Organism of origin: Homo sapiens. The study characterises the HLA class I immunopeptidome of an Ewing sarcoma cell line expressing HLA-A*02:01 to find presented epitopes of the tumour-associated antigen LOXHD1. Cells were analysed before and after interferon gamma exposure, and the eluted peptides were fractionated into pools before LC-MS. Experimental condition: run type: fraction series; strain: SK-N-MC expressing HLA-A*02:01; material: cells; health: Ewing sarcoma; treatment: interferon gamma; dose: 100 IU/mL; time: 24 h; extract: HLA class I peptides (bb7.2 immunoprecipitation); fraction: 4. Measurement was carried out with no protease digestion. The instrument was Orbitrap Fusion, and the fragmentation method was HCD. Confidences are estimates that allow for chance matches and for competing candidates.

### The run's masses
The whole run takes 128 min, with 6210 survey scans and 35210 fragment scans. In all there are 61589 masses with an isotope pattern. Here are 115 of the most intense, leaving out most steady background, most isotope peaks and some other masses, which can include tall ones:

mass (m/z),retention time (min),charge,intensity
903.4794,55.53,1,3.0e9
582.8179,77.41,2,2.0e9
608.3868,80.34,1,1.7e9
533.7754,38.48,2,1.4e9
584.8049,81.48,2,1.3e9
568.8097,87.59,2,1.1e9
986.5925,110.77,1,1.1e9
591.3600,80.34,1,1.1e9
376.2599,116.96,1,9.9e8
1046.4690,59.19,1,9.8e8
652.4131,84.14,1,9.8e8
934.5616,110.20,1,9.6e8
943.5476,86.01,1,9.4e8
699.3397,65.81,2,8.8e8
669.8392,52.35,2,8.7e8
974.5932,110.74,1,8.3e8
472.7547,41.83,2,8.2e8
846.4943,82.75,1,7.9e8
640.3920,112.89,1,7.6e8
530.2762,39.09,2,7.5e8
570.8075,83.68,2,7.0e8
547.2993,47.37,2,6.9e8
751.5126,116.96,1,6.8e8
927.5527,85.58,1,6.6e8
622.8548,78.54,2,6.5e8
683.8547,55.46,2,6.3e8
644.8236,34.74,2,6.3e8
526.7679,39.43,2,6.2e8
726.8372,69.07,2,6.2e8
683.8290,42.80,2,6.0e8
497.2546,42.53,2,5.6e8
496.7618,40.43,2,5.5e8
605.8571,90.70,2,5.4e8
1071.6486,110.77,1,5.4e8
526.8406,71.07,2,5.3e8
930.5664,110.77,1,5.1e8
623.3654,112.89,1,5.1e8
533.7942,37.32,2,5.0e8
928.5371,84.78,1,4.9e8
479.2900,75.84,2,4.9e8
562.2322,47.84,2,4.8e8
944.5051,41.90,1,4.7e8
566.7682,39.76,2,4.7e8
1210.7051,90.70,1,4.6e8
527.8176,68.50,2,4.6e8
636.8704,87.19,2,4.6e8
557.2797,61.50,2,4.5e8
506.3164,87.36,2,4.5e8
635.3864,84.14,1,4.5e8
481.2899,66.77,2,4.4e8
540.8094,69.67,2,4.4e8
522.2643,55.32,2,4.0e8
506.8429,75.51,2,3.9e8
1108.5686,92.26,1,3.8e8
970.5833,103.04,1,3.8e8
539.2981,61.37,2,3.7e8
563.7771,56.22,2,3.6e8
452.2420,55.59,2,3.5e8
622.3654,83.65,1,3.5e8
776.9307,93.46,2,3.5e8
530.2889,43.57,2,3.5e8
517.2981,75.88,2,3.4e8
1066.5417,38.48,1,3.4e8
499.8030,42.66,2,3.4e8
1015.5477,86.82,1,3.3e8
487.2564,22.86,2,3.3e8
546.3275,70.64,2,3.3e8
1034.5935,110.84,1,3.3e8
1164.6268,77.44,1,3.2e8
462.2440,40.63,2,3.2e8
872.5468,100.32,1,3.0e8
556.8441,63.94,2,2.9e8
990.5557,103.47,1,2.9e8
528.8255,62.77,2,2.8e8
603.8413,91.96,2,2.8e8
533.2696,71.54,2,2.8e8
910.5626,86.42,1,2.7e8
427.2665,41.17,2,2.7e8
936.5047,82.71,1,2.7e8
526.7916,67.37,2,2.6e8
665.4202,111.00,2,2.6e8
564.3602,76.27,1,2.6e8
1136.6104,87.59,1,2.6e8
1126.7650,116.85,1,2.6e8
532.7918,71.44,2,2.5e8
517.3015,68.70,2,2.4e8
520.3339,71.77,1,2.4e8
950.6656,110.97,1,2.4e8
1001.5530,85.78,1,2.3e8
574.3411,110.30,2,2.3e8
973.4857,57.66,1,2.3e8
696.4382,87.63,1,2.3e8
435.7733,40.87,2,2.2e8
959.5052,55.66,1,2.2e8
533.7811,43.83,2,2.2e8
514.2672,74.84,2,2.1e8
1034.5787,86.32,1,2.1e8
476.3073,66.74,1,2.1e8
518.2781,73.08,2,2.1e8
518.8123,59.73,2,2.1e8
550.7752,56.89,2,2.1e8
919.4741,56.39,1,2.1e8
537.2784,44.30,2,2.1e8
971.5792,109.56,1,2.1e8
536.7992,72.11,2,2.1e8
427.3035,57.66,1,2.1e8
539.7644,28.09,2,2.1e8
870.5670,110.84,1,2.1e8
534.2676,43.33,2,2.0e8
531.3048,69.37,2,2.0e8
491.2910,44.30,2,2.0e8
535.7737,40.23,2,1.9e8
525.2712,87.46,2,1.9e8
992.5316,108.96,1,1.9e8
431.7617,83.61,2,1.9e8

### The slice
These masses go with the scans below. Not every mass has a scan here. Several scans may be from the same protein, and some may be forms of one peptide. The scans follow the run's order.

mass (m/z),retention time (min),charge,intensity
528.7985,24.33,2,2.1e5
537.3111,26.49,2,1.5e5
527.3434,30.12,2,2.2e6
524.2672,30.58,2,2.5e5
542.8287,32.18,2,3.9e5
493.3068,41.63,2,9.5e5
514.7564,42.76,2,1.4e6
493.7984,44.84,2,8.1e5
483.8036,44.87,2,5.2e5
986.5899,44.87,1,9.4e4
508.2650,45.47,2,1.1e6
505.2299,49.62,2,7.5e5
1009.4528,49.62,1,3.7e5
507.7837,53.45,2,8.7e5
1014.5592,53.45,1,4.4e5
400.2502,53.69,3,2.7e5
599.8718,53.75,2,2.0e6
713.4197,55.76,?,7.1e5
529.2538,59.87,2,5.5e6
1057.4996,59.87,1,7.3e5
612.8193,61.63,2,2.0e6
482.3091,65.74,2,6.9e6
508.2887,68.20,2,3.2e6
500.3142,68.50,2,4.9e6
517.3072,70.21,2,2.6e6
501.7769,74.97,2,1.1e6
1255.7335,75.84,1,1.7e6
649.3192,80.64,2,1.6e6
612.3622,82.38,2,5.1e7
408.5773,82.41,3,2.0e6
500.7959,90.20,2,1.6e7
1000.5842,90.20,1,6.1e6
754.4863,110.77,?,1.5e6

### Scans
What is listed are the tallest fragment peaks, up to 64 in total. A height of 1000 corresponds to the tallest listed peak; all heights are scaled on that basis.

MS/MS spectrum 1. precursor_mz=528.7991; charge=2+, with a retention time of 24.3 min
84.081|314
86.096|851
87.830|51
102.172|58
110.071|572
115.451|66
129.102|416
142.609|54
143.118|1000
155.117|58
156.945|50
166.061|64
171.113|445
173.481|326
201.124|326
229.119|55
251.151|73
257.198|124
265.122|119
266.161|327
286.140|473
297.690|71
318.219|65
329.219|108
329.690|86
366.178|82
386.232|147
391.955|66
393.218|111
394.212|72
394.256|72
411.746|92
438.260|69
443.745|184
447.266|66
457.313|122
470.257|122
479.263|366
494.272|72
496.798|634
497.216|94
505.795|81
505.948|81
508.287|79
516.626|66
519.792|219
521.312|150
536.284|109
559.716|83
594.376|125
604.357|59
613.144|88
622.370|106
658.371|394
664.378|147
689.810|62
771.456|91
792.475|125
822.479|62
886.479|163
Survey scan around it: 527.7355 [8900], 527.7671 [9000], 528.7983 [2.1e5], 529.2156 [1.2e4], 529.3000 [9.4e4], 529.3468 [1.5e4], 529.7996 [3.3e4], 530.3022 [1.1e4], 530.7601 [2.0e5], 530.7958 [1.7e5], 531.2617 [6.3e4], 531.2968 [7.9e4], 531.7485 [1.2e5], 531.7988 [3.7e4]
Peptide matches:
#1 GLDIHKKM[Oxidation]V: confident, 99%
Protein: Calcineurin subunit B type 1 (PPP3R1, P63098)
Fragment annotation:
| m/z | ion |
|---|---|
| 143.118 | a2 |
| 86.096 | immonium L/I |
| 496.798 | precursor-CH4SO²⁺ |
| 110.071 | immonium H |
| 286.140 | b3 |
| 171.113 | b2 |
| 658.371 | y5 |
| 479.263 | internal LDIH |
| 266.161 | internal HK |
| 201.124 | y2-CH4SO |
| 84.081 | immonium K-NH3 |
| 519.792 | precursor-H2O²⁺ |
| 443.745 | y7²⁺ |
| 886.479 | y7 |
| 521.312 | y4 |
| 386.232 | y6²⁺ |
| 664.378 | b6 |
| 792.475 | b7 |
| 594.376 | y5-CH4SO |
| 257.198 | internal KK |
| 457.313 | y4-CH4SO |
| 470.257 | b8²⁺ |
| 265.122 | y2 |
| 393.218 | y3 |
| 536.284 | b5 |
| 329.219 | y3-CH4SO |
| 411.746 | y7-CH4SO²⁺ |
| 771.456 | y6 |
| 329.690 | y5²⁺ |
| 366.178 | internal DIH |
| 508.287 | a5 |
| 251.151 | internal IH |
| 494.272 | internal DIHK |
| 394.256 | internal HKK |
| 297.690 | y5-CH4SO²⁺ |
| 822.479 | y7-CH4SO |
| 229.119 | internal LD |

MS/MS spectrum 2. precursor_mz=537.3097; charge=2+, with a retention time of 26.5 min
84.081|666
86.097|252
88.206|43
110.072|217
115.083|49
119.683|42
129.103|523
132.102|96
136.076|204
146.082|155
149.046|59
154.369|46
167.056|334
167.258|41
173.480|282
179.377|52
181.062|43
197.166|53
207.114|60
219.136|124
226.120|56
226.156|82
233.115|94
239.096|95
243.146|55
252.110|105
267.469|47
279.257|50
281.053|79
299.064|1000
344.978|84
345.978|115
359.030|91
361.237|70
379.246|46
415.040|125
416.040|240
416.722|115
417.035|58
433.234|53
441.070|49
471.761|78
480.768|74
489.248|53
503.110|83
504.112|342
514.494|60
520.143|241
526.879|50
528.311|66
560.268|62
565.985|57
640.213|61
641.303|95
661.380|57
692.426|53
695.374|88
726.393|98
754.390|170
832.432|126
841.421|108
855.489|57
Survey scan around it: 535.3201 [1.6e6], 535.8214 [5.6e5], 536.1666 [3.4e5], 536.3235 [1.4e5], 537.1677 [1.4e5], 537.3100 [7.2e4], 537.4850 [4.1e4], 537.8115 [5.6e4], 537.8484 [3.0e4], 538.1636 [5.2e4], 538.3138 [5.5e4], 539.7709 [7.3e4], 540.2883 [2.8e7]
Peptide matches:
#1 KLHNKAYSI: confident, 99%
Protein: Glomulin (GLMN, Q92990)
Fragment annotation:
| m/z | ion |
|---|---|
| 84.081 | immonium K-NH3 |
| 86.097 | immonium L/I |
| 110.072 | immonium H |
| 136.076 | immonium Y |
| 832.432 | y7 |
| 219.136 | y2 |
| 416.722 | y7²⁺ |
| 132.102 | y1 |
| 695.374 | y6 |
| 471.761 | b8²⁺ |
| 361.237 | b3-H2O |
| 528.311 | precursor-H2O²⁺ |
| 855.489 | b7 |
| 692.426 | b6 |
| 379.246 | b3 |

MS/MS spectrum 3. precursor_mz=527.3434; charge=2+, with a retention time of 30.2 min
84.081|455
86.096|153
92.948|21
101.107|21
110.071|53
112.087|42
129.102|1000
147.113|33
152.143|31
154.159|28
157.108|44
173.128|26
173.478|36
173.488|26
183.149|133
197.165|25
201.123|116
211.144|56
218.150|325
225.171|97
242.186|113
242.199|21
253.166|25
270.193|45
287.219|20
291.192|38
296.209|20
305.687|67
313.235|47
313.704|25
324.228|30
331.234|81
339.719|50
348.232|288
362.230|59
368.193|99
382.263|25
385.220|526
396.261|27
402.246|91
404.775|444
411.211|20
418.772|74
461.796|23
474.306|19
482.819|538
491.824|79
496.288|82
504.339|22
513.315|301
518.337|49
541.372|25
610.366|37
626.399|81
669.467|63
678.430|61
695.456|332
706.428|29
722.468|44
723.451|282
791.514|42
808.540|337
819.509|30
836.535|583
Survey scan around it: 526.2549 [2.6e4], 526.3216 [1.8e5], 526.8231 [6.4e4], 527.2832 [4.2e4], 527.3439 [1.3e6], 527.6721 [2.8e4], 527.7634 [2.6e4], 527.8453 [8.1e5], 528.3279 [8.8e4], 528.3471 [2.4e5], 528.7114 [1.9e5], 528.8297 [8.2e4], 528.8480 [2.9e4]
Peptide matches:
#1 RIDKPILKA: confident, 99%
Protein: Large ribosomal subunit protein uL2 (RPL8, P62917)
Fragment annotation:
| m/z | ion |
|---|---|
| 836.535 | b7 |
| 482.819 | b8²⁺ |
| 385.220 | b3 |
| 84.081 | immonium K-NH3 |
| 808.540 | a7 |
| 695.456 | a6 |
| 218.150 | y2 |
| 513.315 | b4 |
| 723.451 | b6 |
| 86.096 | immonium L/I |
| 183.149 | internal PI-CO |
| 201.123 | y2-NH3 |
| 242.186 | internal LK |
| 368.193 | b3-NH3 |
| 496.288 | b4-NH3 |
| 331.234 | y3 |
| 418.772 | b7²⁺ |
| 305.687 | b5²⁺ |
| 669.467 | y6 |
| 362.230 | b6²⁺ |
| 211.144 | internal PI |
| 518.337 | precursor-H2O²⁺ |
| 270.193 | b2 |
| 112.087 | immonium R-NH3 |
| 610.366 | b5 |
| 819.509 | b7-NH3 |
| 324.228 | internal PIL |
| 706.428 | b6-NH3 |
| 541.372 | y5 |
| 253.166 | b2-NH3 |
| 101.107 | immonium K |
| 242.199 | a2 |
| 474.306 | b8-NH3²⁺ |

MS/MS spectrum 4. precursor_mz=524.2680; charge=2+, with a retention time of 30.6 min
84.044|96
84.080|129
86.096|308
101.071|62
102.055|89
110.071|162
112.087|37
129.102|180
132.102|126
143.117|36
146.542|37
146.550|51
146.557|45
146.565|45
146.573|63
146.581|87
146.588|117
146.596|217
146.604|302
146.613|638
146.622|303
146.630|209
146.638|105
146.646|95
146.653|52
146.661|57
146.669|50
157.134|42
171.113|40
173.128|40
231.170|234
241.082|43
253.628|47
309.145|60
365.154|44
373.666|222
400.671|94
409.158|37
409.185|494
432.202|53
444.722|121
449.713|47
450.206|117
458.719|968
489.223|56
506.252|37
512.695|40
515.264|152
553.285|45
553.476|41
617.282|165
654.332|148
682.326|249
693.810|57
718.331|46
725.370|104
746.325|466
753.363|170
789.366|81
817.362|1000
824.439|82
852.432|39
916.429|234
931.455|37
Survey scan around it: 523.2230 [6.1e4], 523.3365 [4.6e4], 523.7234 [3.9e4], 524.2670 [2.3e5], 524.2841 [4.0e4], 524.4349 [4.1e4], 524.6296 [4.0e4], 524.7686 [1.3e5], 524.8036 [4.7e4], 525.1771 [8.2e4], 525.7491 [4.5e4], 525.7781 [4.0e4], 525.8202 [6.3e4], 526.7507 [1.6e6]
Peptide matches:
#1 RM[Oxidation]QGQEAVL: confident, 99%
Protein: Splicing factor 3B subunit 3 (SF3B3, Q15393)
Fragment annotation:
| m/z | ion |
|---|---|
| 817.362 | b7 |
| 458.719 | b8²⁺ |
| 409.185 | b7²⁺ |
| 746.325 | b6 |
| 86.096 | immonium L/I |
| 682.326 | b6-CH4SO |
| 231.170 | y2 |
| 916.429 | b8 |
| 373.666 | b6²⁺ |
| 753.363 | b7-CH4SO |
| 617.282 | b5 |
| 515.264 | precursor-H2O²⁺ |
| 132.102 | y1 |
| 450.206 | b8-NH3²⁺ |
| 84.044 | immonium E-H2O |
| 400.671 | b7-NH3²⁺ |
| 102.055 | immonium E |
| 789.366 | a7 |
| 101.071 | immonium Q |
| 309.145 | b5²⁺ |
| 489.223 | b4 |
| 432.202 | b3 |
| 449.713 | b8-H2O²⁺ |
| 718.331 | a6 |
| 553.285 | b5-CH4SO |
| 365.154 | b6-NH3²⁺ |
| 171.113 | internal AV |
| 852.432 | b8-CH4SO |
| 112.087 | immonium R-NH3 |
| 143.117 | internal AV-CO |

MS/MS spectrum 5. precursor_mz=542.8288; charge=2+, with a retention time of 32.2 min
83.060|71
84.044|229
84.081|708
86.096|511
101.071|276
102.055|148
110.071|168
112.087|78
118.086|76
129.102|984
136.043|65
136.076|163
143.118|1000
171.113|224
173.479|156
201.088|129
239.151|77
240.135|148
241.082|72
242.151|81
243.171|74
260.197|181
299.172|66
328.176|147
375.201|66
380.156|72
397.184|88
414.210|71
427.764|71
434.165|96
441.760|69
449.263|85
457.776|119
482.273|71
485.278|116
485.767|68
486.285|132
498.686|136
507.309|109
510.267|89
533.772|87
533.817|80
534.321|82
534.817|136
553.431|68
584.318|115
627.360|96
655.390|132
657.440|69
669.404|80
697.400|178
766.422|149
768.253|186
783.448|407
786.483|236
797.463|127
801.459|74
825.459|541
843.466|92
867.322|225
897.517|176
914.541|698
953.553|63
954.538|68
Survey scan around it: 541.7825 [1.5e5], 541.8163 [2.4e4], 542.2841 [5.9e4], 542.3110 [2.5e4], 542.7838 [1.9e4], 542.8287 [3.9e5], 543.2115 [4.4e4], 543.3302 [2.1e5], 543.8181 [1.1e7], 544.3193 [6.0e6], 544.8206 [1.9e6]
Peptide matches:
#1 AVQERLQKL: confident, 99%
Protein: DNA polymerase eta (POLH, Q9Y253)
Fragment annotation:
| m/z | ion |
|---|---|
| 143.118 | a2 |
| 84.081 | immonium K-NH3 |
| 914.541 | y7 |
| 825.459 | b7 |
| 86.096 | immonium L/I |
| 101.071 | immonium Q |
| 786.483 | y6 |
| 84.044 | immonium E-H2O |
| 171.113 | b2 |
| 260.197 | y2 |
| 697.400 | b6 |
| 897.517 | y7-NH3 |
| 102.055 | immonium E |
| 797.463 | a7 |
| 457.776 | y7²⁺ |
| 584.318 | b5 |
| 507.309 | y8²⁺ |
| 449.263 | y7-NH3²⁺ |
| 534.321 | precursor-H2O²⁺ M+1 |
| 242.151 | internal LQ |
| 533.817 | precursor-H2O²⁺ |
| 669.404 | a6 |
| 112.087 | immonium R-NH3 |
| 243.171 | y2-NH3 |
| 414.210 | internal QER |
| 657.440 | y5 |
| 299.172 | b3 |
| 953.553 | b8 |

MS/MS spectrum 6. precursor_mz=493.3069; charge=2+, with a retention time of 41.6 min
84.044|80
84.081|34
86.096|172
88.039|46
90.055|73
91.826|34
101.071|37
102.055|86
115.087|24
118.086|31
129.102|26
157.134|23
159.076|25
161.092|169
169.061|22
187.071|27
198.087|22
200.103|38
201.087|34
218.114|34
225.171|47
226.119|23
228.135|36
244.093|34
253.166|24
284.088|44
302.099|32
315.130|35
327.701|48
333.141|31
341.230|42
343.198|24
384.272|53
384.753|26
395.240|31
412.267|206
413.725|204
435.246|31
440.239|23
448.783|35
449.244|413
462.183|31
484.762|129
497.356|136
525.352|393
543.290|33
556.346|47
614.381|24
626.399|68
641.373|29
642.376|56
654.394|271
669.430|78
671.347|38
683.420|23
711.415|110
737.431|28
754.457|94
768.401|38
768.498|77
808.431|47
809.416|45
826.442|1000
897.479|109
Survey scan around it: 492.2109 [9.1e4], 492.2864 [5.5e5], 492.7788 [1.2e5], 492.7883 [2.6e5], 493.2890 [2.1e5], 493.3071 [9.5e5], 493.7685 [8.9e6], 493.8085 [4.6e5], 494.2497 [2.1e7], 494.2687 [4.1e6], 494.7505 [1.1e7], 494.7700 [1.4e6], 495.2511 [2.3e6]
Peptide matches:
#1 KTVQVIVQA: likely, 65%
#2 KDLIAKVQA: unlikely, 25%
Another sequence also explains some of the peaks.
Protein: Autophagy-related protein 13 (ATG13, O75143), if the peptide is right
Fragment annotation (best match):
| m/z | ion |
|---|---|
| 86.096 | immonium L/I |
| 84.044 | immonium Q-NH3 |
| 669.430 | b6 |
| 768.498 | b7 |
| 90.055 | y1 |
| 556.346 | b5 |
| 200.103 | y2-H2O |
| 101.071 | immonium Q |
| 448.783 | b8²⁺ |
| 218.114 | y2 |
| 201.087 | y2-NH3 |
| 84.081 | immonium K-NH3 |
| 384.753 | b7²⁺ |
Another precursor seems to contribute: RLAALEGDAA/2 at m/z 493.77, with y2 161.092, y4 333.141, b3 341.230, b4 412.267, y5 462.183, b5 525.352, b6 654.394, b7 711.415, b8 826.442, b9 897.479

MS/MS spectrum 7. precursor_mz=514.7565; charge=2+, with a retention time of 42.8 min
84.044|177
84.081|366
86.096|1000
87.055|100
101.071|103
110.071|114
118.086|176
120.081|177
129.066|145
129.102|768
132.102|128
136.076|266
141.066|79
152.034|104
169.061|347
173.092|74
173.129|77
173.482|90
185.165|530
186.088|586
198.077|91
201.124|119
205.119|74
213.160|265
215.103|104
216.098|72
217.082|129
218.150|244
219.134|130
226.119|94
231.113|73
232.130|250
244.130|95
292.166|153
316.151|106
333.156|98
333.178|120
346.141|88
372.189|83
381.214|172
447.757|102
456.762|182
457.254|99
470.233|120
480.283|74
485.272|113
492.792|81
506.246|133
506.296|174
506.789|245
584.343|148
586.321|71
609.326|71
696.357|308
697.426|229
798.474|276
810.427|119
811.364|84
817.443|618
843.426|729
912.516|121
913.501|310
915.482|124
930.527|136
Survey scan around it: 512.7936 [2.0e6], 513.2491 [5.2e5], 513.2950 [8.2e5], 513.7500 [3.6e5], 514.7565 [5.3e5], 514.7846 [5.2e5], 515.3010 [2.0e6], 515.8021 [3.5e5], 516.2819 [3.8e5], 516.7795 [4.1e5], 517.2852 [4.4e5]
Peptide matches:
#1 GQFSEVYKA: confident, 99%
Protein: Serine/threonine-protein kinase Nek6 (NEK6, Q9HC98)
Fragment annotation:
| m/z | ion |
|---|---|
| 843.426 | y7 |
| 186.088 | b2 |
| 84.081 | immonium K-NH3 |
| 169.061 | b2-NH3 |
| 696.357 | y6 |
| 136.076 | immonium Y |
| 232.130 | y4-NH3²⁺ |
| 218.150 | y2 |
| 120.081 | immonium F |
| 84.044 | immonium E-H2O |
| 381.214 | y3 |
| 506.246 | precursor-NH3²⁺ |
| 470.233 | b8²⁺ |
| 201.124 | y2-NH3 |
| 316.151 | internal SEV |
| 101.071 | immonium Q |
| 333.156 | b3 |
| 811.364 | b7 |
| 480.283 | y4 |
| 609.326 | y5 |

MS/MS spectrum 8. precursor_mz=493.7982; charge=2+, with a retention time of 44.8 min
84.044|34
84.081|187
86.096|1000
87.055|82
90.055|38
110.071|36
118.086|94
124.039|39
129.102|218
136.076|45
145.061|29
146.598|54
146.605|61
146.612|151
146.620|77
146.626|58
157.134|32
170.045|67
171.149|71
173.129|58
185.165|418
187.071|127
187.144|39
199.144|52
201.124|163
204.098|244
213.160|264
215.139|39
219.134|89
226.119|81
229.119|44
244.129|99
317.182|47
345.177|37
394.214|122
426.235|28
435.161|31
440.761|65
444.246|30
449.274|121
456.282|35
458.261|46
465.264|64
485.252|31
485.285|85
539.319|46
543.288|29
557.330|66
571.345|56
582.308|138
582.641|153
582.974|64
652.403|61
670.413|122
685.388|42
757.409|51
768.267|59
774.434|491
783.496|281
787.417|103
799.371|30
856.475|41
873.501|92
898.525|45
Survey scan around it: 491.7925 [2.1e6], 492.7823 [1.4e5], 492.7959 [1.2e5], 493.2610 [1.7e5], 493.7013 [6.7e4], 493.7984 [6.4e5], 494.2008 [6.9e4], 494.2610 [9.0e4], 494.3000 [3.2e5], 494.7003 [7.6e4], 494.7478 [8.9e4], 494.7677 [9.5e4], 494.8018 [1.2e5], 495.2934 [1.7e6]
Peptide matches:
#1 IVDKTIINA: confident, 99%
Protein: Calcineurin subunit B type 1 (PPP3R1, P63098)
Fragment annotation:
| m/z | ion |
|---|---|
| 86.096 | immonium L/I |
| 774.434 | y7 |
| 185.165 | a2 |
| 783.496 | b7 |
| 213.160 | b2 |
| 204.098 | y2 |
| 84.081 | immonium K-NH3 |
| 187.071 | y2-NH3 |
| 670.413 | b6 |
| 449.274 | b8²⁺ |
| 244.129 | internal DK |
| 873.501 | y8 |
| 485.285 | precursor-NH3²⁺ |
| 87.055 | immonium N |
| 557.330 | b5 |
| 440.761 | b8-NH3²⁺ |
| 652.403 | b6-H2O |
| 757.409 | y7-NH3 |
| 317.182 | y3 |
| 458.261 | internal DKTI |
| 539.319 | b5-H2O |
| 856.475 | y8-NH3 |
| 215.139 | internal TI |
| 187.144 | internal TI-CO |
| 90.055 | y1 |
| 345.177 | internal DKT |
| 456.282 | b4 |
| 444.246 | internal VDKT |

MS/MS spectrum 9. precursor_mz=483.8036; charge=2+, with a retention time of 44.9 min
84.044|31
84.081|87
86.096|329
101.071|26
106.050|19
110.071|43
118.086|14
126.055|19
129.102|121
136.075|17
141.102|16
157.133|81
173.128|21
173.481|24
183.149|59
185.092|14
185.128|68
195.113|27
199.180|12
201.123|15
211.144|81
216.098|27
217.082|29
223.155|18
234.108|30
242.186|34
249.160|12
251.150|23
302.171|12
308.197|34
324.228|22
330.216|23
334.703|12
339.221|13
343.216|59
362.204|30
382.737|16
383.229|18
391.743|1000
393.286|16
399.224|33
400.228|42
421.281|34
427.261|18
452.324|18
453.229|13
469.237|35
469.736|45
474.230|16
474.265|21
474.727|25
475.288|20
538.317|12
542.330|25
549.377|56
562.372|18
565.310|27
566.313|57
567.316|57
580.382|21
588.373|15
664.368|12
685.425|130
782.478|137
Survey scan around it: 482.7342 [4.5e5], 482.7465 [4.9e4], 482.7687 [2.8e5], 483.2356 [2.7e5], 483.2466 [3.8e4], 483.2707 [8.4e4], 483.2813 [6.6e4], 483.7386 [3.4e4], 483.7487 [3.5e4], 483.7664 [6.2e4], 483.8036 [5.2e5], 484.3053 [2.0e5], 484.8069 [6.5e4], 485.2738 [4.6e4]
Peptide matches:
#1 IAPPIIKQS: confident, 99%
Protein: DNA damage-binding protein 1 (DDB1, Q16531)
Fragment annotation:
| m/z | ion |
|---|---|
| 391.743 | y7²⁺ |
| 86.096 | immonium L/I |
| 782.478 | y7 |
| 685.425 | y6 |
| 84.081 | immonium K-NH3 |
| 157.133 | a2 |
| 211.144 | internal PI |
| 185.128 | b2 |
| 343.216 | y6²⁺ |
| 183.149 | internal PI-CO |
| 549.377 | internal PPIIK |
| 308.197 | internal PPI |
| 242.186 | internal IK |
| 421.281 | internal PPII |
| 84.044 | immonium Q-NH3 |
| 234.108 | y2 |
| 362.204 | y3 |
| 217.082 | y2-NH3 |
| 195.113 | internal PP |
| 216.098 | y2-H2O |
| 101.071 | immonium Q |
| 324.228 | internal PII |
| 580.382 | internal PIIKQ |
| 475.288 | y4 |
| 106.050 | y1 |
| 383.229 | y7-NH3²⁺ |
| 452.324 | internal PIIK |
| 427.261 | y8²⁺ |
| 382.737 | y7-H2O²⁺ |
| 588.373 | y5 |
| 334.703 | y6-NH3²⁺ |

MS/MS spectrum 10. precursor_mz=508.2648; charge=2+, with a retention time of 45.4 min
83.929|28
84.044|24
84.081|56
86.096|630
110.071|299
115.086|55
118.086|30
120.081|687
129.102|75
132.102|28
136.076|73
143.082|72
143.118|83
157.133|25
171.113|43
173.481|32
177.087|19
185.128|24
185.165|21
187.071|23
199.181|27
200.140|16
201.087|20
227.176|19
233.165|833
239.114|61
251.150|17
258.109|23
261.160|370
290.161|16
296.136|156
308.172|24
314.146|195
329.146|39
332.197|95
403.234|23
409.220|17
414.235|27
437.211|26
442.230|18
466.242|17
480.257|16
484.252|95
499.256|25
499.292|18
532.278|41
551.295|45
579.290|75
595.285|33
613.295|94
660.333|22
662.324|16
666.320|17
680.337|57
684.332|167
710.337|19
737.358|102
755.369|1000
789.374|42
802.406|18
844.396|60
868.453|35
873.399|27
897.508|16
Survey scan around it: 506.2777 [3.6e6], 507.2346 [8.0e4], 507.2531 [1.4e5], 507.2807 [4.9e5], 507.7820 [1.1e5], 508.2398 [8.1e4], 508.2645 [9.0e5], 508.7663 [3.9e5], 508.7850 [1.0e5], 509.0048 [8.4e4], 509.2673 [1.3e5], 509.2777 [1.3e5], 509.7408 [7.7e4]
Peptide matches:
#1 FIAAEGIHTG: confident, 99%
Protein: Large ribosomal subunit protein uL2 (RPL8, P62917)
Fragment annotation:
| m/z | ion |
|---|---|
| 755.369 | y8 |
| 233.165 | a2 |
| 120.081 | immonium F |
| 86.096 | immonium L/I |
| 261.160 | b2 |
| 110.071 | immonium H |
| 314.146 | y3 |
| 684.332 | y7 |
| 296.136 | y3-H2O |
| 737.358 | y8-H2O |
| 484.252 | y5 |
| 332.197 | b3 |
| 613.295 | y6 |
| 143.118 | internal GI-CO |
| 143.082 | internal AA |
| 239.114 | internal HT |
| 115.086 | internal AA-CO |
| 171.113 | internal GI |
| 532.278 | b5 |
| 329.146 | internal AAEG |
| 868.453 | y9 |
| 595.285 | y6-H2O |
| 437.211 | internal EGIH |
| 499.256 | precursor-H2O²⁺ |
| 157.133 | internal IA-CO |
| 185.128 | internal IA |
| 84.044 | immonium E-H2O |
| 308.172 | internal GIH |
| 187.071 | internal EG |
| 258.109 | internal AEG |
| 403.234 | b4 |
| 201.087 | internal AE |
| 177.087 | y2 |
| 666.320 | y7-H2O |
| 409.220 | y4-H2O |
| 251.150 | internal IH |
| 466.242 | y5-H2O |

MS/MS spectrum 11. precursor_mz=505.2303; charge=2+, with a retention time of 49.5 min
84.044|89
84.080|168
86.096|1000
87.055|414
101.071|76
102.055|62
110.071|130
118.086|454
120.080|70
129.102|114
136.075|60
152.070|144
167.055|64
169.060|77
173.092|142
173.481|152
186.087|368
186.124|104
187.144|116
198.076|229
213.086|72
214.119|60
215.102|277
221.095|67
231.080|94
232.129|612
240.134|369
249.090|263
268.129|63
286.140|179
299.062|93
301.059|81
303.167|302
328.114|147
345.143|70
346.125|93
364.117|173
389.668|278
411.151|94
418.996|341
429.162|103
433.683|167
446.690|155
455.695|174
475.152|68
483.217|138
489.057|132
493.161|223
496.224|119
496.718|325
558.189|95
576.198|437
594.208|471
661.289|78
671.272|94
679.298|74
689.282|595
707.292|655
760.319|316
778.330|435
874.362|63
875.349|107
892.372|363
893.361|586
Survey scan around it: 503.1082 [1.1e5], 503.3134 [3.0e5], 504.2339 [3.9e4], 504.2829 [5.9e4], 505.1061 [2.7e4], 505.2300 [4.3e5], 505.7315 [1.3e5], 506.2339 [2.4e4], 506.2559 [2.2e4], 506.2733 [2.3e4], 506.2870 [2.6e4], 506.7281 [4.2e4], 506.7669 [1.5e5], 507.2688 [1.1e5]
Peptide matches:
#1 M[Oxidation]TDETIANV: confident, 99%
Protein: Small COPII coat GTPase SAR1B (SAR1B, Q9Y6B6)
Fragment annotation:
| m/z | ion |
|---|---|
| 86.096 | immonium L/I |
| 707.292 | b6 |
| 232.129 | y2 |
| 689.282 | b6-H2O |
| 594.208 | b5 |
| 118.086 | y1 |
| 576.198 | b5-H2O |
| 778.330 | b7 |
| 87.055 | immonium N |
| 186.087 | internal AN |
| 892.372 | b8 |
| 496.718 | precursor-NH3²⁺ |
| 760.319 | b7-H2O |
| 303.167 | y3 |
| 215.102 | y2-NH3 |
| 249.090 | b2 |
| 493.161 | b4 |
| 286.140 | y3-NH3 |
| 364.117 | b3 |
| 328.114 | internal TDE-H2O |
| 496.224 | precursor-H2O²⁺ |
| 875.349 | b8-NH3 |
| 429.162 | b4-CH4SO |
| 231.080 | b2-H2O |
| 346.125 | internal TDE |
| 84.044 | immonium E-H2O |
| 679.298 | a6 |
| 475.152 | b4-H2O |
| 221.095 | a2 |
| 874.362 | b8-H2O |
| 102.055 | immonium E |
| 214.119 | y2-H2O |

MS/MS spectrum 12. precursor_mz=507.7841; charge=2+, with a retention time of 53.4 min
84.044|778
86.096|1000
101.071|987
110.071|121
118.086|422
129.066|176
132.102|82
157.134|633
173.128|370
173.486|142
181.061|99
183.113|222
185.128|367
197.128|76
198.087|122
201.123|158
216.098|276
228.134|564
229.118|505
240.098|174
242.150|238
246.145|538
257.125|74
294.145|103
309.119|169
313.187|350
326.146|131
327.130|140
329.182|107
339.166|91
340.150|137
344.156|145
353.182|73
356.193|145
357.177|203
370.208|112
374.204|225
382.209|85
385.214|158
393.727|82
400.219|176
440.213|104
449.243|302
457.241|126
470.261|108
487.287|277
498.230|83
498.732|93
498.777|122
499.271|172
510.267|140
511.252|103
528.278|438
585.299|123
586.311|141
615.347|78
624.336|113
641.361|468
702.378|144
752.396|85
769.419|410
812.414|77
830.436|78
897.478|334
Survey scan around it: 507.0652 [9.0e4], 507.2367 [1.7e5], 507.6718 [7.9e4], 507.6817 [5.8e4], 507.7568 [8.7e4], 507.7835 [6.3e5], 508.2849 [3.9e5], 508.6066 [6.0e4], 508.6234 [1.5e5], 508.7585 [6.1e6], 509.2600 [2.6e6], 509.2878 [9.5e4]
Peptide matches:
#1 ALQSQLQQV: confident, 99%
Protein: Golgin subfamily A member 3 (GOLGA3, Q08378)
Fragment annotation:
| m/z | ion |
|---|---|
| 86.096 | immonium L/I |
| 101.071 | immonium Q |
| 84.044 | immonium Q-NH3 |
| 157.134 | a2 |
| 228.134 | y2-H2O |
| 246.145 | y2 |
| 229.118 | y2-NH3 |
| 641.361 | b6 |
| 528.278 | b5 |
| 118.086 | y1 |
| 769.419 | b7 |
| 185.128 | b2 |
| 313.187 | b3 |
| 897.478 | b8 |
| 487.287 | y4 |
| 216.098 | internal QS |
| 242.150 | internal LQ |
| 374.204 | y3 |
| 357.177 | y3-NH3 |
| 400.219 | b4 |
| 499.271 | precursor-NH3²⁺ |
| 356.193 | y3-H2O |
| 344.156 | internal QSQ |
| 702.378 | y6 |
| 510.267 | b5-H2O |
| 326.146 | internal QSQ-H2O |
| 457.241 | internal LQSQ |
| 198.087 | internal QS-H2O |
| 498.777 | precursor-H2O²⁺ |
| 624.336 | b6-NH3 |
| 370.208 | internal QLQ |
| 470.261 | y4-NH3 |
| 329.182 | internal LQS |
| 511.252 | b5-NH3 |
| 382.209 | b4-H2O |
| 752.396 | b7-NH3 |
| 830.436 | y7 |
| 615.347 | y5 |
| 257.125 | internal QQ |

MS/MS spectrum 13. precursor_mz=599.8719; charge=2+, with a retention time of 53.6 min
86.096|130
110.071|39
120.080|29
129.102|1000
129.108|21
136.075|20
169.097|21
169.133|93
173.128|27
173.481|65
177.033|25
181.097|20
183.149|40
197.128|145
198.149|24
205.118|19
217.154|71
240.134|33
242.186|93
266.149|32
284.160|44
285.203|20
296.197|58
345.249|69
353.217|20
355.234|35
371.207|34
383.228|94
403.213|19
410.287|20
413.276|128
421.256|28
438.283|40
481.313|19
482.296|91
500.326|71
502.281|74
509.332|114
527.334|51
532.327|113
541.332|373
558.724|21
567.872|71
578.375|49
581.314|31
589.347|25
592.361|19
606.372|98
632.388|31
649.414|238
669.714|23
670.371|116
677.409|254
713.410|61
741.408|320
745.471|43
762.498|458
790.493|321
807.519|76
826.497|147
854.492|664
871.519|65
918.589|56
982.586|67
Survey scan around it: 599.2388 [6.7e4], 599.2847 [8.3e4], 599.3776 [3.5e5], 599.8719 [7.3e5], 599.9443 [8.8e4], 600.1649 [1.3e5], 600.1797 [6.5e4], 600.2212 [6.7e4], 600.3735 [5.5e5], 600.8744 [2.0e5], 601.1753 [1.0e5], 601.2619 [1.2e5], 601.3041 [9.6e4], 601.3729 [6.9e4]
Peptide matches:
#1 RM[Oxidation]VVPAALKVV: confident, 99%
Protein: Large ribosomal subunit protein uL13 (RPL13A, P40429) (or a close relative)
Fragment annotation:
| m/z | ion |
|---|---|
| 854.492 | b8 |
| 541.332 | b10²⁺ |
| 790.493 | b8-CH4SO |
| 741.408 | b7 |
| 677.409 | b7-CH4SO |
| 826.497 | a8 |
| 86.096 | immonium L/I |
| 670.371 | b6 |
| 532.327 | b10-H2O²⁺ |
| 606.372 | b6-CH4SO |
| 502.281 | b4 |
| 567.872 | precursor-CH4SO²⁺ |
| 217.154 | y2 |
| 345.249 | y3 |
| 982.586 | b9 |
| 713.410 | a7 |
| 296.197 | internal VVP |
| 918.589 | b9-CH4SO |
| 438.283 | b4-CH4SO |
| 371.207 | b7²⁺ |
| 240.134 | internal PAA |
| 353.217 | internal PAAL |
| 481.313 | internal PAALK |
| 403.213 | b3 |

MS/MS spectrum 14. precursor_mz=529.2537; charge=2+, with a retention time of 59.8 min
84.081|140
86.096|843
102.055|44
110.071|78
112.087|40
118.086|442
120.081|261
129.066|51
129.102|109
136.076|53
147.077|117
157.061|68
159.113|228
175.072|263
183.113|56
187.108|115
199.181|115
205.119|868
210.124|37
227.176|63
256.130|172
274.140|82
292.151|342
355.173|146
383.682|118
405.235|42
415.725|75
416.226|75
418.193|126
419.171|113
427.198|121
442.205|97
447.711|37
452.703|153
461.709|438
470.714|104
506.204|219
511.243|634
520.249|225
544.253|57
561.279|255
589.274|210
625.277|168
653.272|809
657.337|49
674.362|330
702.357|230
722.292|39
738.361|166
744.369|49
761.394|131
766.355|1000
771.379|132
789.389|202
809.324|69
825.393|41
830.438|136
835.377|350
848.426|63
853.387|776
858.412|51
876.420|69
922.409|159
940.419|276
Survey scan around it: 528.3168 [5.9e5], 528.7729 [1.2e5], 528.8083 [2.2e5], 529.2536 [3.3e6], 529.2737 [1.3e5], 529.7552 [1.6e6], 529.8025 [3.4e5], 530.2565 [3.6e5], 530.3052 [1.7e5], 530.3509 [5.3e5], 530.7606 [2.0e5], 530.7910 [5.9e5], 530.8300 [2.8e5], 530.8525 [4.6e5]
Peptide matches:
#1 RM[Oxidation]DSFLSSV: confident, 99%
Protein: DCC-interacting protein 13-beta (APPL2, Q8NEU8)
Fragment annotation:
| m/z | ion |
|---|---|
| 766.355 | b6 |
| 205.119 | y2 |
| 86.096 | immonium L/I |
| 653.272 | b5 |
| 853.387 | b7 |
| 118.086 | y1 |
| 461.709 | b8-H2O²⁺ |
| 835.377 | b7-H2O |
| 292.151 | y3 |
| 940.419 | b8 |
| 175.072 | internal SS |
| 120.081 | immonium F |
| 702.357 | b6-CH4SO |
| 520.249 | precursor-H2O²⁺ |
| 506.204 | b4 |
| 589.274 | b5-CH4SO |
| 789.389 | b7-CH4SO |
| 625.277 | a5 |
| 738.361 | a6 |
| 922.409 | b8-H2O |
| 355.173 | b3-CH4SO |
| 418.193 | b7-H2O²⁺ |
| 427.198 | b7²⁺ |
| 383.682 | b6²⁺ |
| 147.077 | internal SS-CO |
| 187.108 | y2-H2O |
| 419.171 | b3 |
| 470.714 | b8²⁺ |
| 442.205 | b4-CH4SO |
| 274.140 | y3-H2O |
| 876.420 | b8-CH4SO |
| 157.061 | internal SS-H2O |
| 405.235 | y4 |
| 825.393 | a7 |
| 112.087 | immonium R-NH3 |

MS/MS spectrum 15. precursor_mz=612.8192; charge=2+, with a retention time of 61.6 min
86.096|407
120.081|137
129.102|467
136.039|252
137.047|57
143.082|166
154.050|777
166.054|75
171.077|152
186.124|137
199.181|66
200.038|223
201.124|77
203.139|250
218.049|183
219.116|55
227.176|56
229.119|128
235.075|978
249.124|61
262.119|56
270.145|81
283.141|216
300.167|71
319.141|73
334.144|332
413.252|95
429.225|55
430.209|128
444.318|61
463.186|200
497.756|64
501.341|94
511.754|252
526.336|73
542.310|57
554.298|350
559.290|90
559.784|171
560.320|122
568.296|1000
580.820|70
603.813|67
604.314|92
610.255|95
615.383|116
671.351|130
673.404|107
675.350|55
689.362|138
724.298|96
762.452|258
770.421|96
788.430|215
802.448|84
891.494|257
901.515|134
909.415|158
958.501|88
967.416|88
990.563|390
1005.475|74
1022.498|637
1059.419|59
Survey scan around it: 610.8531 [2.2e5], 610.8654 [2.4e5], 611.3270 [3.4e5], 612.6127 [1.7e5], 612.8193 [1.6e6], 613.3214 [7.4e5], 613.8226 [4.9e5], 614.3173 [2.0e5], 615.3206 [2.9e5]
Peptide matches:
#1 SM[Oxidation]VEFNGKLLA: confident, 99%
Protein: DNA damage-binding protein 1 (DDB1, Q16531)
Fragment annotation:
| m/z | ion |
|---|---|
| 568.296 | b10²⁺ |
| 235.075 | b2 |
| 1022.498 | b9 |
| 86.096 | immonium L/I |
| 990.563 | y9 |
| 334.144 | b3 |
| 762.452 | y7 |
| 891.494 | y8 |
| 511.754 | b9²⁺ |
| 203.139 | y2 |
| 463.186 | b4 |
| 559.784 | b10-NH3²⁺ |
| 909.415 | b8 |
| 171.077 | b2-CH4SO |
| 120.081 | immonium F |
| 186.124 | internal GK |
| 229.119 | internal VE |
| 615.383 | y6 |
| 724.298 | b6 |
| 610.255 | b5 |
| 413.252 | internal NGKL |
| 501.341 | y5 |
| 604.314 | precursor-H2O²⁺ M+1 |
| 559.290 | b10-H2O²⁺ |
| 958.501 | b9-CH4SO |
| 270.145 | b3-CH4SO |
| 201.124 | internal VE-CO |
| 1005.475 | b9-NH3 |
| 319.141 | internal FNG |
| 300.167 | internal NGK |
| 580.820 | precursor-CH4SO²⁺ |
| 603.813 | precursor-H2O²⁺ |
| 199.181 | internal LL-CO |
| 444.318 | y4 |
| 227.176 | internal LL |
| 262.119 | internal FN |

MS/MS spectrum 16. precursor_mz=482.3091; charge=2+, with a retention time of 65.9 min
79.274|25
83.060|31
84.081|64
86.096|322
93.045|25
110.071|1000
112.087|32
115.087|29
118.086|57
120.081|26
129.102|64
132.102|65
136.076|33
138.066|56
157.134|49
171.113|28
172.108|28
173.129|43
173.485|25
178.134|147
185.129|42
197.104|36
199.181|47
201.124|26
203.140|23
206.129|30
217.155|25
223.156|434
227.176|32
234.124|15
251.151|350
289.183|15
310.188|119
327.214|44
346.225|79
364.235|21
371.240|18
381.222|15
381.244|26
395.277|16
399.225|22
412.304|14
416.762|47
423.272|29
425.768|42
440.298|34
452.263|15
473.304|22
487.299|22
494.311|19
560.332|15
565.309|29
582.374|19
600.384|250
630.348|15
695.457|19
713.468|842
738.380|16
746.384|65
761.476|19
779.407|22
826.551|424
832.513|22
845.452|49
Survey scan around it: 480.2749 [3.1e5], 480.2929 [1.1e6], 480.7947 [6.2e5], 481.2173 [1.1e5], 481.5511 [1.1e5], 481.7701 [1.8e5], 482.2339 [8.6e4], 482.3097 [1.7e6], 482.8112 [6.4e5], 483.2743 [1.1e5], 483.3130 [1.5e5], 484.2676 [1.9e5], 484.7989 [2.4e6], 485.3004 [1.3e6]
Peptide matches:
#1 HLLGRLAAI: probable, 95%
Protein: Large ribosomal subunit protein uL13 (RPL13A, P40429)
Fragment annotation:
| m/z | ion |
|---|---|
| 110.071 | immonium H |
| 713.468 | y7 |
| 223.156 | a2 |
| 826.551 | y8 |
| 251.151 | b2 |
| 86.096 | immonium L/I |
| 600.384 | y6 |
| 346.225 | b3-H2O |
| 132.102 | y1 |
| 199.181 | internal LL-CO |
| 416.762 | b8²⁺ |
| 327.214 | internal LGR |
| 185.129 | y2-H2O |
| 440.298 | internal LLGR |
| 227.176 | internal LL |
| 112.087 | immonium R-NH3 |
| 171.113 | internal LG |
| 381.244 | b7²⁺ |
| 203.140 | y2 |
| 832.513 | b8 |
| 473.304 | precursor-H2O²⁺ |
| 364.235 | b3 |
| 761.476 | b7 |
| 560.332 | b5-NH3 |
| 289.183 | b5²⁺ |

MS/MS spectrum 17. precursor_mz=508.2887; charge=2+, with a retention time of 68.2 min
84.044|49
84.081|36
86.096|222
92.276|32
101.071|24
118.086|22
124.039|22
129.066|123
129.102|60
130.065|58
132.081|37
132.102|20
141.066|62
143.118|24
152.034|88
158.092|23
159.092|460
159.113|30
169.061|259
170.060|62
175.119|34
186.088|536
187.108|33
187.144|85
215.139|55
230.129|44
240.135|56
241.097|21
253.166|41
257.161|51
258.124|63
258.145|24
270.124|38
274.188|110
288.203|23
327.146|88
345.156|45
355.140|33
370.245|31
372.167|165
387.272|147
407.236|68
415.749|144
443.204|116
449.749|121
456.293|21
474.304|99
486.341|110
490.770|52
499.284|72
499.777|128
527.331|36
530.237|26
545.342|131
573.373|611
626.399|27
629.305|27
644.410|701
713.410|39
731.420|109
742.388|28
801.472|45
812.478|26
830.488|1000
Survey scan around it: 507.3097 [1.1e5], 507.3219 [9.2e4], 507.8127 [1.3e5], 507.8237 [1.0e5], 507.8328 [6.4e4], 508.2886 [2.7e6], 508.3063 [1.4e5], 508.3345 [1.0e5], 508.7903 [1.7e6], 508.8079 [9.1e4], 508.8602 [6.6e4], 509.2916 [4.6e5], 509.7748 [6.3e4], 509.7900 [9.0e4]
Peptide matches:
#1 GQWASVIRV: confident, 99%
Protein: Splicing factor 3B subunit 3 (SF3B3, Q15393)
Fragment annotation:
| m/z | ion |
|---|---|
| 830.488 | y7 |
| 644.410 | y6 |
| 573.373 | y5 |
| 186.088 | b2 |
| 159.092 | immonium W |
| 169.061 | b2-NH3 |
| 86.096 | immonium L/I |
| 372.167 | b3 |
| 387.272 | y3 |
| 415.749 | y7²⁺ |
| 499.777 | precursor-NH3²⁺ |
| 449.749 | b8²⁺ |
| 443.204 | b4 |
| 274.188 | y2 |
| 486.341 | y4 |
| 327.146 | internal WAS-H2O |
| 499.284 | precursor-H2O²⁺ |
| 407.236 | y7-NH3²⁺ |
| 258.124 | internal WA |
| 240.135 | internal ASV-H2O |
| 257.161 | y2-NH3 |
| 84.044 | immonium Q-NH3 |
| 345.156 | internal WAS |
| 230.129 | internal WA-CO |
| 187.108 | internal SV |
| 355.140 | b3-NH3 |
| 370.245 | y3-NH3 |
| 159.113 | internal SV-CO |
| 742.388 | b7 |
| 629.305 | b6 |
| 626.399 | y6-H2O |
| 812.478 | y7-H2O |
| 530.237 | b5 |
| 258.145 | internal ASV |
| 101.071 | immonium Q |
| 158.092 | a2 |
| 118.086 | y1 |
| 456.293 | internal SVIR |

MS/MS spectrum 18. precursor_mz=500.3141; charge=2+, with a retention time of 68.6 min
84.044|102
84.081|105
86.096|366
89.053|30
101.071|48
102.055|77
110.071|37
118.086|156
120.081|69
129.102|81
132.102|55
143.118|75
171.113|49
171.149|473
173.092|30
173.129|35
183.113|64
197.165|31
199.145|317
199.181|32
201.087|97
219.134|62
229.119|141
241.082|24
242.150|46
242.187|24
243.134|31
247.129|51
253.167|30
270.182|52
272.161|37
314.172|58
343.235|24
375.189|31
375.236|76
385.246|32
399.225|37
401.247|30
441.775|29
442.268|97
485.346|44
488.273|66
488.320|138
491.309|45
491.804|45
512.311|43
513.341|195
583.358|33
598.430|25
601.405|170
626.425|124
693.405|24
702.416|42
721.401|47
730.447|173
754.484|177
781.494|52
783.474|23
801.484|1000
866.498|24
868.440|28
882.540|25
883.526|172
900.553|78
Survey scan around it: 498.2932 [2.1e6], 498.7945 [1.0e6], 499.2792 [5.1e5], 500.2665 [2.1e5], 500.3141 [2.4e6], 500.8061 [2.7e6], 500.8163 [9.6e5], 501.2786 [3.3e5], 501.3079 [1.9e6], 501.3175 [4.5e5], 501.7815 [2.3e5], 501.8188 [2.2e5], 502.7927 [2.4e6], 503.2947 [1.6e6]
Peptide matches:
#1 VVAELLRTV: confident, 99%
Protein: Protein tweety homolog 3 (TTYH3, Q9C0H2)
Fragment annotation:
| m/z | ion |
|---|---|
| 801.484 | y7 |
| 171.149 | a2 |
| 86.096 | immonium L/I |
| 199.145 | b2 |
| 730.447 | y6 |
| 883.526 | y8-NH3 |
| 601.405 | y5 |
| 118.086 | y1 |
| 488.320 | y4 |
| 84.044 | immonium E-H2O |
| 201.087 | internal AE |
| 442.268 | y8-NH3²⁺ |
| 900.553 | y8 |
| 102.055 | immonium E |
| 375.236 | y3 |
| 143.118 | internal VA-CO |
| 219.134 | y2 |
| 314.172 | internal AEL |
| 270.182 | b3 |
| 781.494 | b7 |
| 171.113 | internal VA |
| 491.309 | precursor-H2O²⁺ |
| 491.804 | precursor-NH3²⁺ |
| 512.311 | b5 |
| 399.225 | b4 |
| 243.134 | internal EL |
| 173.092 | internal AE-CO |
| 401.247 | y7²⁺ |
| 441.775 | b8²⁺ |
| 882.540 | b8 |
| 242.187 | a3 |
| 783.474 | y7-H2O |
Another precursor seems to contribute: KLTGILQEV/2 at m/z 500.81, with y2 247.129, b3 343.235, y3 375.189, y4 488.273, b5 513.341, b6 626.425, b7 754.484

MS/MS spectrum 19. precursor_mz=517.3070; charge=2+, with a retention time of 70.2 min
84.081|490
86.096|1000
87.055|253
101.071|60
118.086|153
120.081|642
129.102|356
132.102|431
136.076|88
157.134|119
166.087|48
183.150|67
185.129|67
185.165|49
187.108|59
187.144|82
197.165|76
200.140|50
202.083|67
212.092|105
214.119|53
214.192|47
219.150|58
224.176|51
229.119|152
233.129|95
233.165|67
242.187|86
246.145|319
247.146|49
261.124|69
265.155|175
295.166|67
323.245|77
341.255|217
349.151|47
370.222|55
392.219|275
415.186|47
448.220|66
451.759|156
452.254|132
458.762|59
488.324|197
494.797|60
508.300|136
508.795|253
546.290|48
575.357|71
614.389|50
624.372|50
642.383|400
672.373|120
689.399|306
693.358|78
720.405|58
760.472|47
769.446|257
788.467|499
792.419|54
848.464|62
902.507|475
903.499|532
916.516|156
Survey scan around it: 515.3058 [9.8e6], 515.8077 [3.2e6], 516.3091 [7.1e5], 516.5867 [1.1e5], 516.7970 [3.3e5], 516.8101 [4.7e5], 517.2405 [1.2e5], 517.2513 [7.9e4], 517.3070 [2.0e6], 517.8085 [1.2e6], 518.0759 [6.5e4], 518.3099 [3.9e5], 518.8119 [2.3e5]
Peptide matches:
#1 KLVFSNVNL: confident, 99%
Protein: DNA damage-binding protein 1 (DDB1, Q16531)
Fragment annotation:
| m/z | ion |
|---|---|
| 86.096 | immonium L/I |
| 120.081 | immonium F |
| 788.467 | b7 |
| 84.081 | immonium K-NH3 |
| 902.507 | b8 |
| 132.102 | y1 |
| 246.145 | y2 |
| 689.399 | b6 |
| 508.795 | precursor-NH3²⁺ |
| 87.055 | immonium N |
| 341.255 | b3 |
| 488.324 | b4 |
| 451.759 | b8²⁺ |
| 229.119 | y2-NH3 |
| 508.300 | precursor-H2O²⁺ |
| 672.373 | b6-NH3 |
| 242.187 | b2 |
| 693.358 | y6 |
| 323.245 | b3-H2O |
| 575.357 | b5 |
| 202.083 | internal SN |
| 448.220 | internal VFSN |
| 219.150 | internal VF-CO |
| 792.419 | y7 |
| 214.119 | internal NV |
| 224.176 | b2-H2O |
| 247.146 | internal VF |
| 546.290 | y5 |
| 349.151 | internal FSN |
| 760.472 | a7 |
| 214.192 | a2 |

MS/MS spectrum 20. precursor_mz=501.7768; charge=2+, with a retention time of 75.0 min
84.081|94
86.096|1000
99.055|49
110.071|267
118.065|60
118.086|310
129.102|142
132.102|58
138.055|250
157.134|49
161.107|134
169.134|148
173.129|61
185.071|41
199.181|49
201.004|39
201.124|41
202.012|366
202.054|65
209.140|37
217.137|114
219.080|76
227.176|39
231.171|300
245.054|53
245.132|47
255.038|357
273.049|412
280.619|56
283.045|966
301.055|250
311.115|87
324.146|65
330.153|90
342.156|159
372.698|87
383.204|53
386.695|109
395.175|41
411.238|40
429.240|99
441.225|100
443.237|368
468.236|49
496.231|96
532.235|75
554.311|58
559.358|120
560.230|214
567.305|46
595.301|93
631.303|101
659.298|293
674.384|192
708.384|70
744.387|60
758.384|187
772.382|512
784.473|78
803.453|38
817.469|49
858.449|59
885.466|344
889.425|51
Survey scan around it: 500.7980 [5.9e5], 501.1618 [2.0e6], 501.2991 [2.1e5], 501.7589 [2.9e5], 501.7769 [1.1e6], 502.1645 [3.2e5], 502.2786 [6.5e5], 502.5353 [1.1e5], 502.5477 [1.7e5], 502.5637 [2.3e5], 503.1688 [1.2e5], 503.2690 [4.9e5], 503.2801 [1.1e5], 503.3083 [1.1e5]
Peptide matches:
#1 AM[Oxidation]GFHVILV: confident, 99%
Protein: FAST kinase domain-containing protein 2, mitochondrial (FASTKD2, Q9NYY8)
Fragment annotation:
| m/z | ion |
|---|---|
| 86.096 | immonium L/I |
| 772.382 | b7 |
| 443.237 | b8²⁺ |
| 885.466 | b8 |
| 118.086 | y1 |
| 231.171 | y2 |
| 659.298 | b6 |
| 110.071 | immonium H |
| 560.230 | b5 |
| 342.156 | internal GFH |
| 386.695 | b7²⁺ |
| 631.303 | a6 |
| 441.225 | internal GFHV |
| 496.231 | b5-CH4SO |
| 595.301 | b6-CH4SO |
| 330.153 | b6²⁺ |
| 784.473 | y7 |
| 219.080 | b2 |
| 532.235 | a5 |
| 708.384 | b7-CH4SO |
| 744.387 | a7 |
| 280.619 | b5²⁺ |
| 199.181 | internal IL-CO |
| 227.176 | internal IL |

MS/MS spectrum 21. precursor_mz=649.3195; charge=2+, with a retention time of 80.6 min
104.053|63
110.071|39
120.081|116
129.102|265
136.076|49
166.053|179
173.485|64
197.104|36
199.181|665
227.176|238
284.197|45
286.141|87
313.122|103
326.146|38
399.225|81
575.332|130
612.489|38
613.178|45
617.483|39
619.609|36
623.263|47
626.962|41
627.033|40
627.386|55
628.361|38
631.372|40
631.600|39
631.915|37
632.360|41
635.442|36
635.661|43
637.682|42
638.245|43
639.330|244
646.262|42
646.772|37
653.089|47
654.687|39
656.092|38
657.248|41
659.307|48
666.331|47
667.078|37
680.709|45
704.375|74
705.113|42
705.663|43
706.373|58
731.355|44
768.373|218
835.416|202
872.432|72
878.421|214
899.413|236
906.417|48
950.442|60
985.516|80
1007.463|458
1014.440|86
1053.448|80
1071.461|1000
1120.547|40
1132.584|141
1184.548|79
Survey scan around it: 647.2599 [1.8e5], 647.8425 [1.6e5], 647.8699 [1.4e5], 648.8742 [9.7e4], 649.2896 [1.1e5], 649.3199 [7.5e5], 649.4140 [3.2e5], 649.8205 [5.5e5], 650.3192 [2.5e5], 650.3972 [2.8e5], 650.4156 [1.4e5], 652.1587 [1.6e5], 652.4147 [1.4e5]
Peptide matches:
#1 LLGDMEGRLFM[Oxidation]: confident, 99%
Protein: DNA damage-binding protein 1 (DDB1, Q16531)
Fragment annotation:
| m/z | ion |
|---|---|
| 1071.461 | y9 |
| 199.181 | a2 |
| 1007.463 | y9-CH4SO |
| 639.330 | y5 |
| 227.176 | b2 |
| 899.413 | y7 |
| 768.373 | y6 |
| 835.416 | y7-CH4SO |
| 166.053 | y1 |
| 1132.584 | b10 |
| 575.332 | y5-CH4SO |
| 120.081 | immonium F |
| 313.122 | y2 |
| 286.141 | internal LGD |
| 1014.440 | y8 |
| 399.225 | b4 |
| 1053.448 | y9-H2O |
| 985.516 | b9 |
| 1184.548 | y10 |
| 704.375 | y6-CH4SO |
| 872.432 | b8 |
| 104.053 | immonium M |
| 950.442 | y8-CH4SO |
| 659.307 | b6 |
| 284.197 | b3 |
| 1120.547 | y10-CH4SO |

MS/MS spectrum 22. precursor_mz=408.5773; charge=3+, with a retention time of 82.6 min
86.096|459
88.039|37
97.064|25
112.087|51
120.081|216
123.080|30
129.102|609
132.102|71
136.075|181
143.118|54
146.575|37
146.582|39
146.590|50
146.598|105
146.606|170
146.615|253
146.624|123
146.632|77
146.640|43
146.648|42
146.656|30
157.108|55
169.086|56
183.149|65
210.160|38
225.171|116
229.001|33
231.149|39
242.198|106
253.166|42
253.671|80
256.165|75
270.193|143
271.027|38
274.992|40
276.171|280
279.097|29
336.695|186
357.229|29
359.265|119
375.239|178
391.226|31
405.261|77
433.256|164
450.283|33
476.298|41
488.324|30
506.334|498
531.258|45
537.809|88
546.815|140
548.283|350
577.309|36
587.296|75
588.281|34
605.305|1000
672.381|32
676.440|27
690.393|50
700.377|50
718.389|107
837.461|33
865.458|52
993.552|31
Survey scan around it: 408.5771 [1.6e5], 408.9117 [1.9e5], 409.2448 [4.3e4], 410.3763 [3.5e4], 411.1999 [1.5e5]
Peptide matches:
#1 RLYDGLFKVI: confident, 99%
Protein: DNA damage-binding protein 1 (DDB1, Q16531)
Fragment annotation:
| m/z | ion |
|---|---|
| 605.305 | b5 |
| 506.334 | y4 |
| 86.096 | immonium L/I |
| 548.283 | b4 |
| 276.171 | internal FK |
| 120.081 | immonium F |
| 136.075 | immonium Y |
| 375.239 | internal FKV |
| 433.256 | b3 |
| 270.193 | b2 |
| 546.815 | b9²⁺ |
| 359.265 | y3 |
| 718.389 | b6 |
| 242.198 | a2 |
| 537.809 | b9-H2O²⁺ |
| 253.671 | y4²⁺ |
| 405.261 | a3 |
| 587.296 | b5-H2O |
| 132.102 | y1 |
| 865.458 | b7 |
| 112.087 | immonium R-NH3 |
| 700.377 | b6-H2O |
| 690.393 | a6 |
| 531.258 | b4-NH3 |
| 253.166 | b2-NH3 |
| 88.039 | immonium D |
| 577.309 | a5 |
| 588.281 | b5-NH3 |
| 837.461 | a7 |
| 993.552 | b8 |
| 488.324 | y4-H2O |
| 279.097 | internal YD |
| 676.440 | y6 |

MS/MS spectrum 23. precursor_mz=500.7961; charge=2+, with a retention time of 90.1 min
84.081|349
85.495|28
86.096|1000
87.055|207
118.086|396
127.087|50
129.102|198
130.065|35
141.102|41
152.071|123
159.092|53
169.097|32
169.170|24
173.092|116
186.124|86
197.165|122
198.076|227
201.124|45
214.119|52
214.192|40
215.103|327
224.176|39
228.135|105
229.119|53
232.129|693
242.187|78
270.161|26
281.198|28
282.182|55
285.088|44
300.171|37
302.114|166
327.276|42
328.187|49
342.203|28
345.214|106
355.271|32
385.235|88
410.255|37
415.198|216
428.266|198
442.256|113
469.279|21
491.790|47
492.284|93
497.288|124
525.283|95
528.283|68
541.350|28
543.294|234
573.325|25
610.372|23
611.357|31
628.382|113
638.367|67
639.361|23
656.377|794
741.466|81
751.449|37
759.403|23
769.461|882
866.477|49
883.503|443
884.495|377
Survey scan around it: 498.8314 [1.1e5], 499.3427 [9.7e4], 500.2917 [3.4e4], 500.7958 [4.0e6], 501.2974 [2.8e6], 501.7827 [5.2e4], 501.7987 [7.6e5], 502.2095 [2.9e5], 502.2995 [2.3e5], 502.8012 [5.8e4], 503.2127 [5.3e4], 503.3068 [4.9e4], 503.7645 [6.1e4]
Peptide matches:
#1 KLWDIINV: confident, 99%
Protein: Inactive hydroxysteroid dehydrogenase-like protein 1 (HSDL1, Q3SXM5)
Fragment annotation:
| m/z | ion |
|---|---|
| 86.096 | immonium L/I |
| 769.461 | b6 |
| 656.377 | b5 |
| 232.129 | y2 |
| 883.503 | b7 |
| 118.086 | y1 |
| 84.081 | immonium K-NH3 |
| 215.103 | y2-NH3 |
| 543.294 | b4 |
| 415.198 | internal LWD |
| 87.055 | immonium N |
| 428.266 | b3 |
| 302.114 | internal WD |
| 442.256 | b7²⁺ |
| 628.382 | a5 |
| 345.214 | y3 |
| 228.135 | internal IN |
| 525.283 | b4-H2O |
| 492.284 | precursor-NH3²⁺ |
| 385.235 | b6²⁺ |
| 741.466 | a6 |
| 242.187 | b2 |
| 528.283 | internal LWDI |
| 638.367 | b5-H2O |
| 159.092 | immonium W |
| 229.119 | internal DI |
| 214.119 | y2-H2O |
| 866.477 | b7-NH3 |
| 328.187 | y3-NH3 |
| 491.790 | precursor-H2O²⁺ |
| 201.124 | internal DI-CO |
| 214.192 | a2 |
| 224.176 | b2-H2O |
| 410.255 | b3-H2O |
| 751.449 | b6-H2O |
| 300.171 | internal LW |
| 342.203 | internal DII |
| 573.325 | y5 |
| 759.403 | y6 |

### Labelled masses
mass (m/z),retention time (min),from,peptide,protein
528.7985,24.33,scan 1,GLDIHKKM[Oxidation]V,PPP3R1
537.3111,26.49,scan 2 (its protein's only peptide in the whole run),KLHNKAYSI,GLMN (rests on one peptide)
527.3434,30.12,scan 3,RIDKPILKA,RPL8
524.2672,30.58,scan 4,RM[Oxidation]QGQEAVL,SF3B3
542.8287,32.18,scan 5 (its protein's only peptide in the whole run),AVQERLQKL,POLH (rests on one peptide)
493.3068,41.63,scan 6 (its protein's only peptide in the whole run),KTVQVIVQA (uncertain),"ATG13, if the peptide is right (rests on one peptide)"
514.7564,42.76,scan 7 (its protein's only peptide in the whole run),GQFSEVYKA,NEK6 (rests on one peptide)
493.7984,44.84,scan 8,IVDKTIINA,PPP3R1
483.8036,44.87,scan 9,IAPPIIKQS,DDB1
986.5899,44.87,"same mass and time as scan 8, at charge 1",IVDKTIINA,PPP3R1
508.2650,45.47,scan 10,FIAAEGIHTG,RPL8
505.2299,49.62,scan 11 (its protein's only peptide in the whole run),M[Oxidation]TDETIANV,SAR1B (rests on one peptide)
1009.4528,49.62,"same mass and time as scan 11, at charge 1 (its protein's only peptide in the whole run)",M[Oxidation]TDETIANV,SAR1B (rests on one peptide)
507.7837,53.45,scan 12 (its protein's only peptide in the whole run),ALQSQLQQV,GOLGA3 (rests on one peptide)
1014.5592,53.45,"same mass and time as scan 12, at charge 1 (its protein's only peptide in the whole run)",ALQSQLQQV,GOLGA3 (rests on one peptide)
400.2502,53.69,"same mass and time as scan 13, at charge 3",RM[Oxidation]VVPAALKVV,RPL13A (or a close relative)
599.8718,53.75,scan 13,RM[Oxidation]VVPAALKVV,RPL13A (or a close relative)
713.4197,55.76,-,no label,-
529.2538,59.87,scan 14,RM[Oxidation]DSFLSSV,APPL2
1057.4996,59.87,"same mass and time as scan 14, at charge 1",RM[Oxidation]DSFLSSV,APPL2
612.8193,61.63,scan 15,SM[Oxidation]VEFNGKLLA,DDB1
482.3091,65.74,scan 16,HLLGRLAAI,RPL13A
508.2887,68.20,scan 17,GQWASVIRV,SF3B3
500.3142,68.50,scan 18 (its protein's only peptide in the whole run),VVAELLRTV,TTYH3 (rests on one peptide)
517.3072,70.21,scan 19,KLVFSNVNL,DDB1
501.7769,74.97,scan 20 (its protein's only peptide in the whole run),AM[Oxidation]GFHVILV,FASTKD2 (rests on one peptide)
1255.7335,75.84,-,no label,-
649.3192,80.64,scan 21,LLGDMEGRLFM[Oxidation],DDB1
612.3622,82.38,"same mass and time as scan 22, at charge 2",RLYDGLFKVI,DDB1
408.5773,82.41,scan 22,RLYDGLFKVI,DDB1
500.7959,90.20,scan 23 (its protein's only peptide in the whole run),KLWDIINV,HSDL1 (rests on one peptide)
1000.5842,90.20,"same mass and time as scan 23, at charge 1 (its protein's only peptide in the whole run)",KLWDIINV,HSDL1 (rests on one peptide)
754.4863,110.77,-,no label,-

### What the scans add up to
- Scans 1 and 8: 2 peptides of Calcineurin subunit B type 1 (PPP3R1, P63098). These scans cover residues 132-140 and 159-167 of its 170 residues.
- Scans 3 and 10: 2 peptides of Large ribosomal subunit protein uL2 (RPL8, P62917). These scans cover residues 76-85 and 174-182 of its 257 residues.
- Scans 4 and 17: 2 peptides of Splicing factor 3B subunit 3 (SF3B3, Q15393). These scans cover residues 705-713 and 860-868 of its 1217 residues.
- Scans 9, 15, 19, 21 and 22: 5 peptides of DNA damage-binding protein 1 (DDB1, Q16531). These scans cover residues 134-143, 248-256, 272-282, 665-673 and 872-882 of its 1140 residues.
- Scans 13 and 16: 2 peptides of Large ribosomal subunit protein uL13 (RPL13A, P40429). These scans cover residues 14-22 and 117-127 of its 203 residues. 1 of the peptides could also come from a close relative.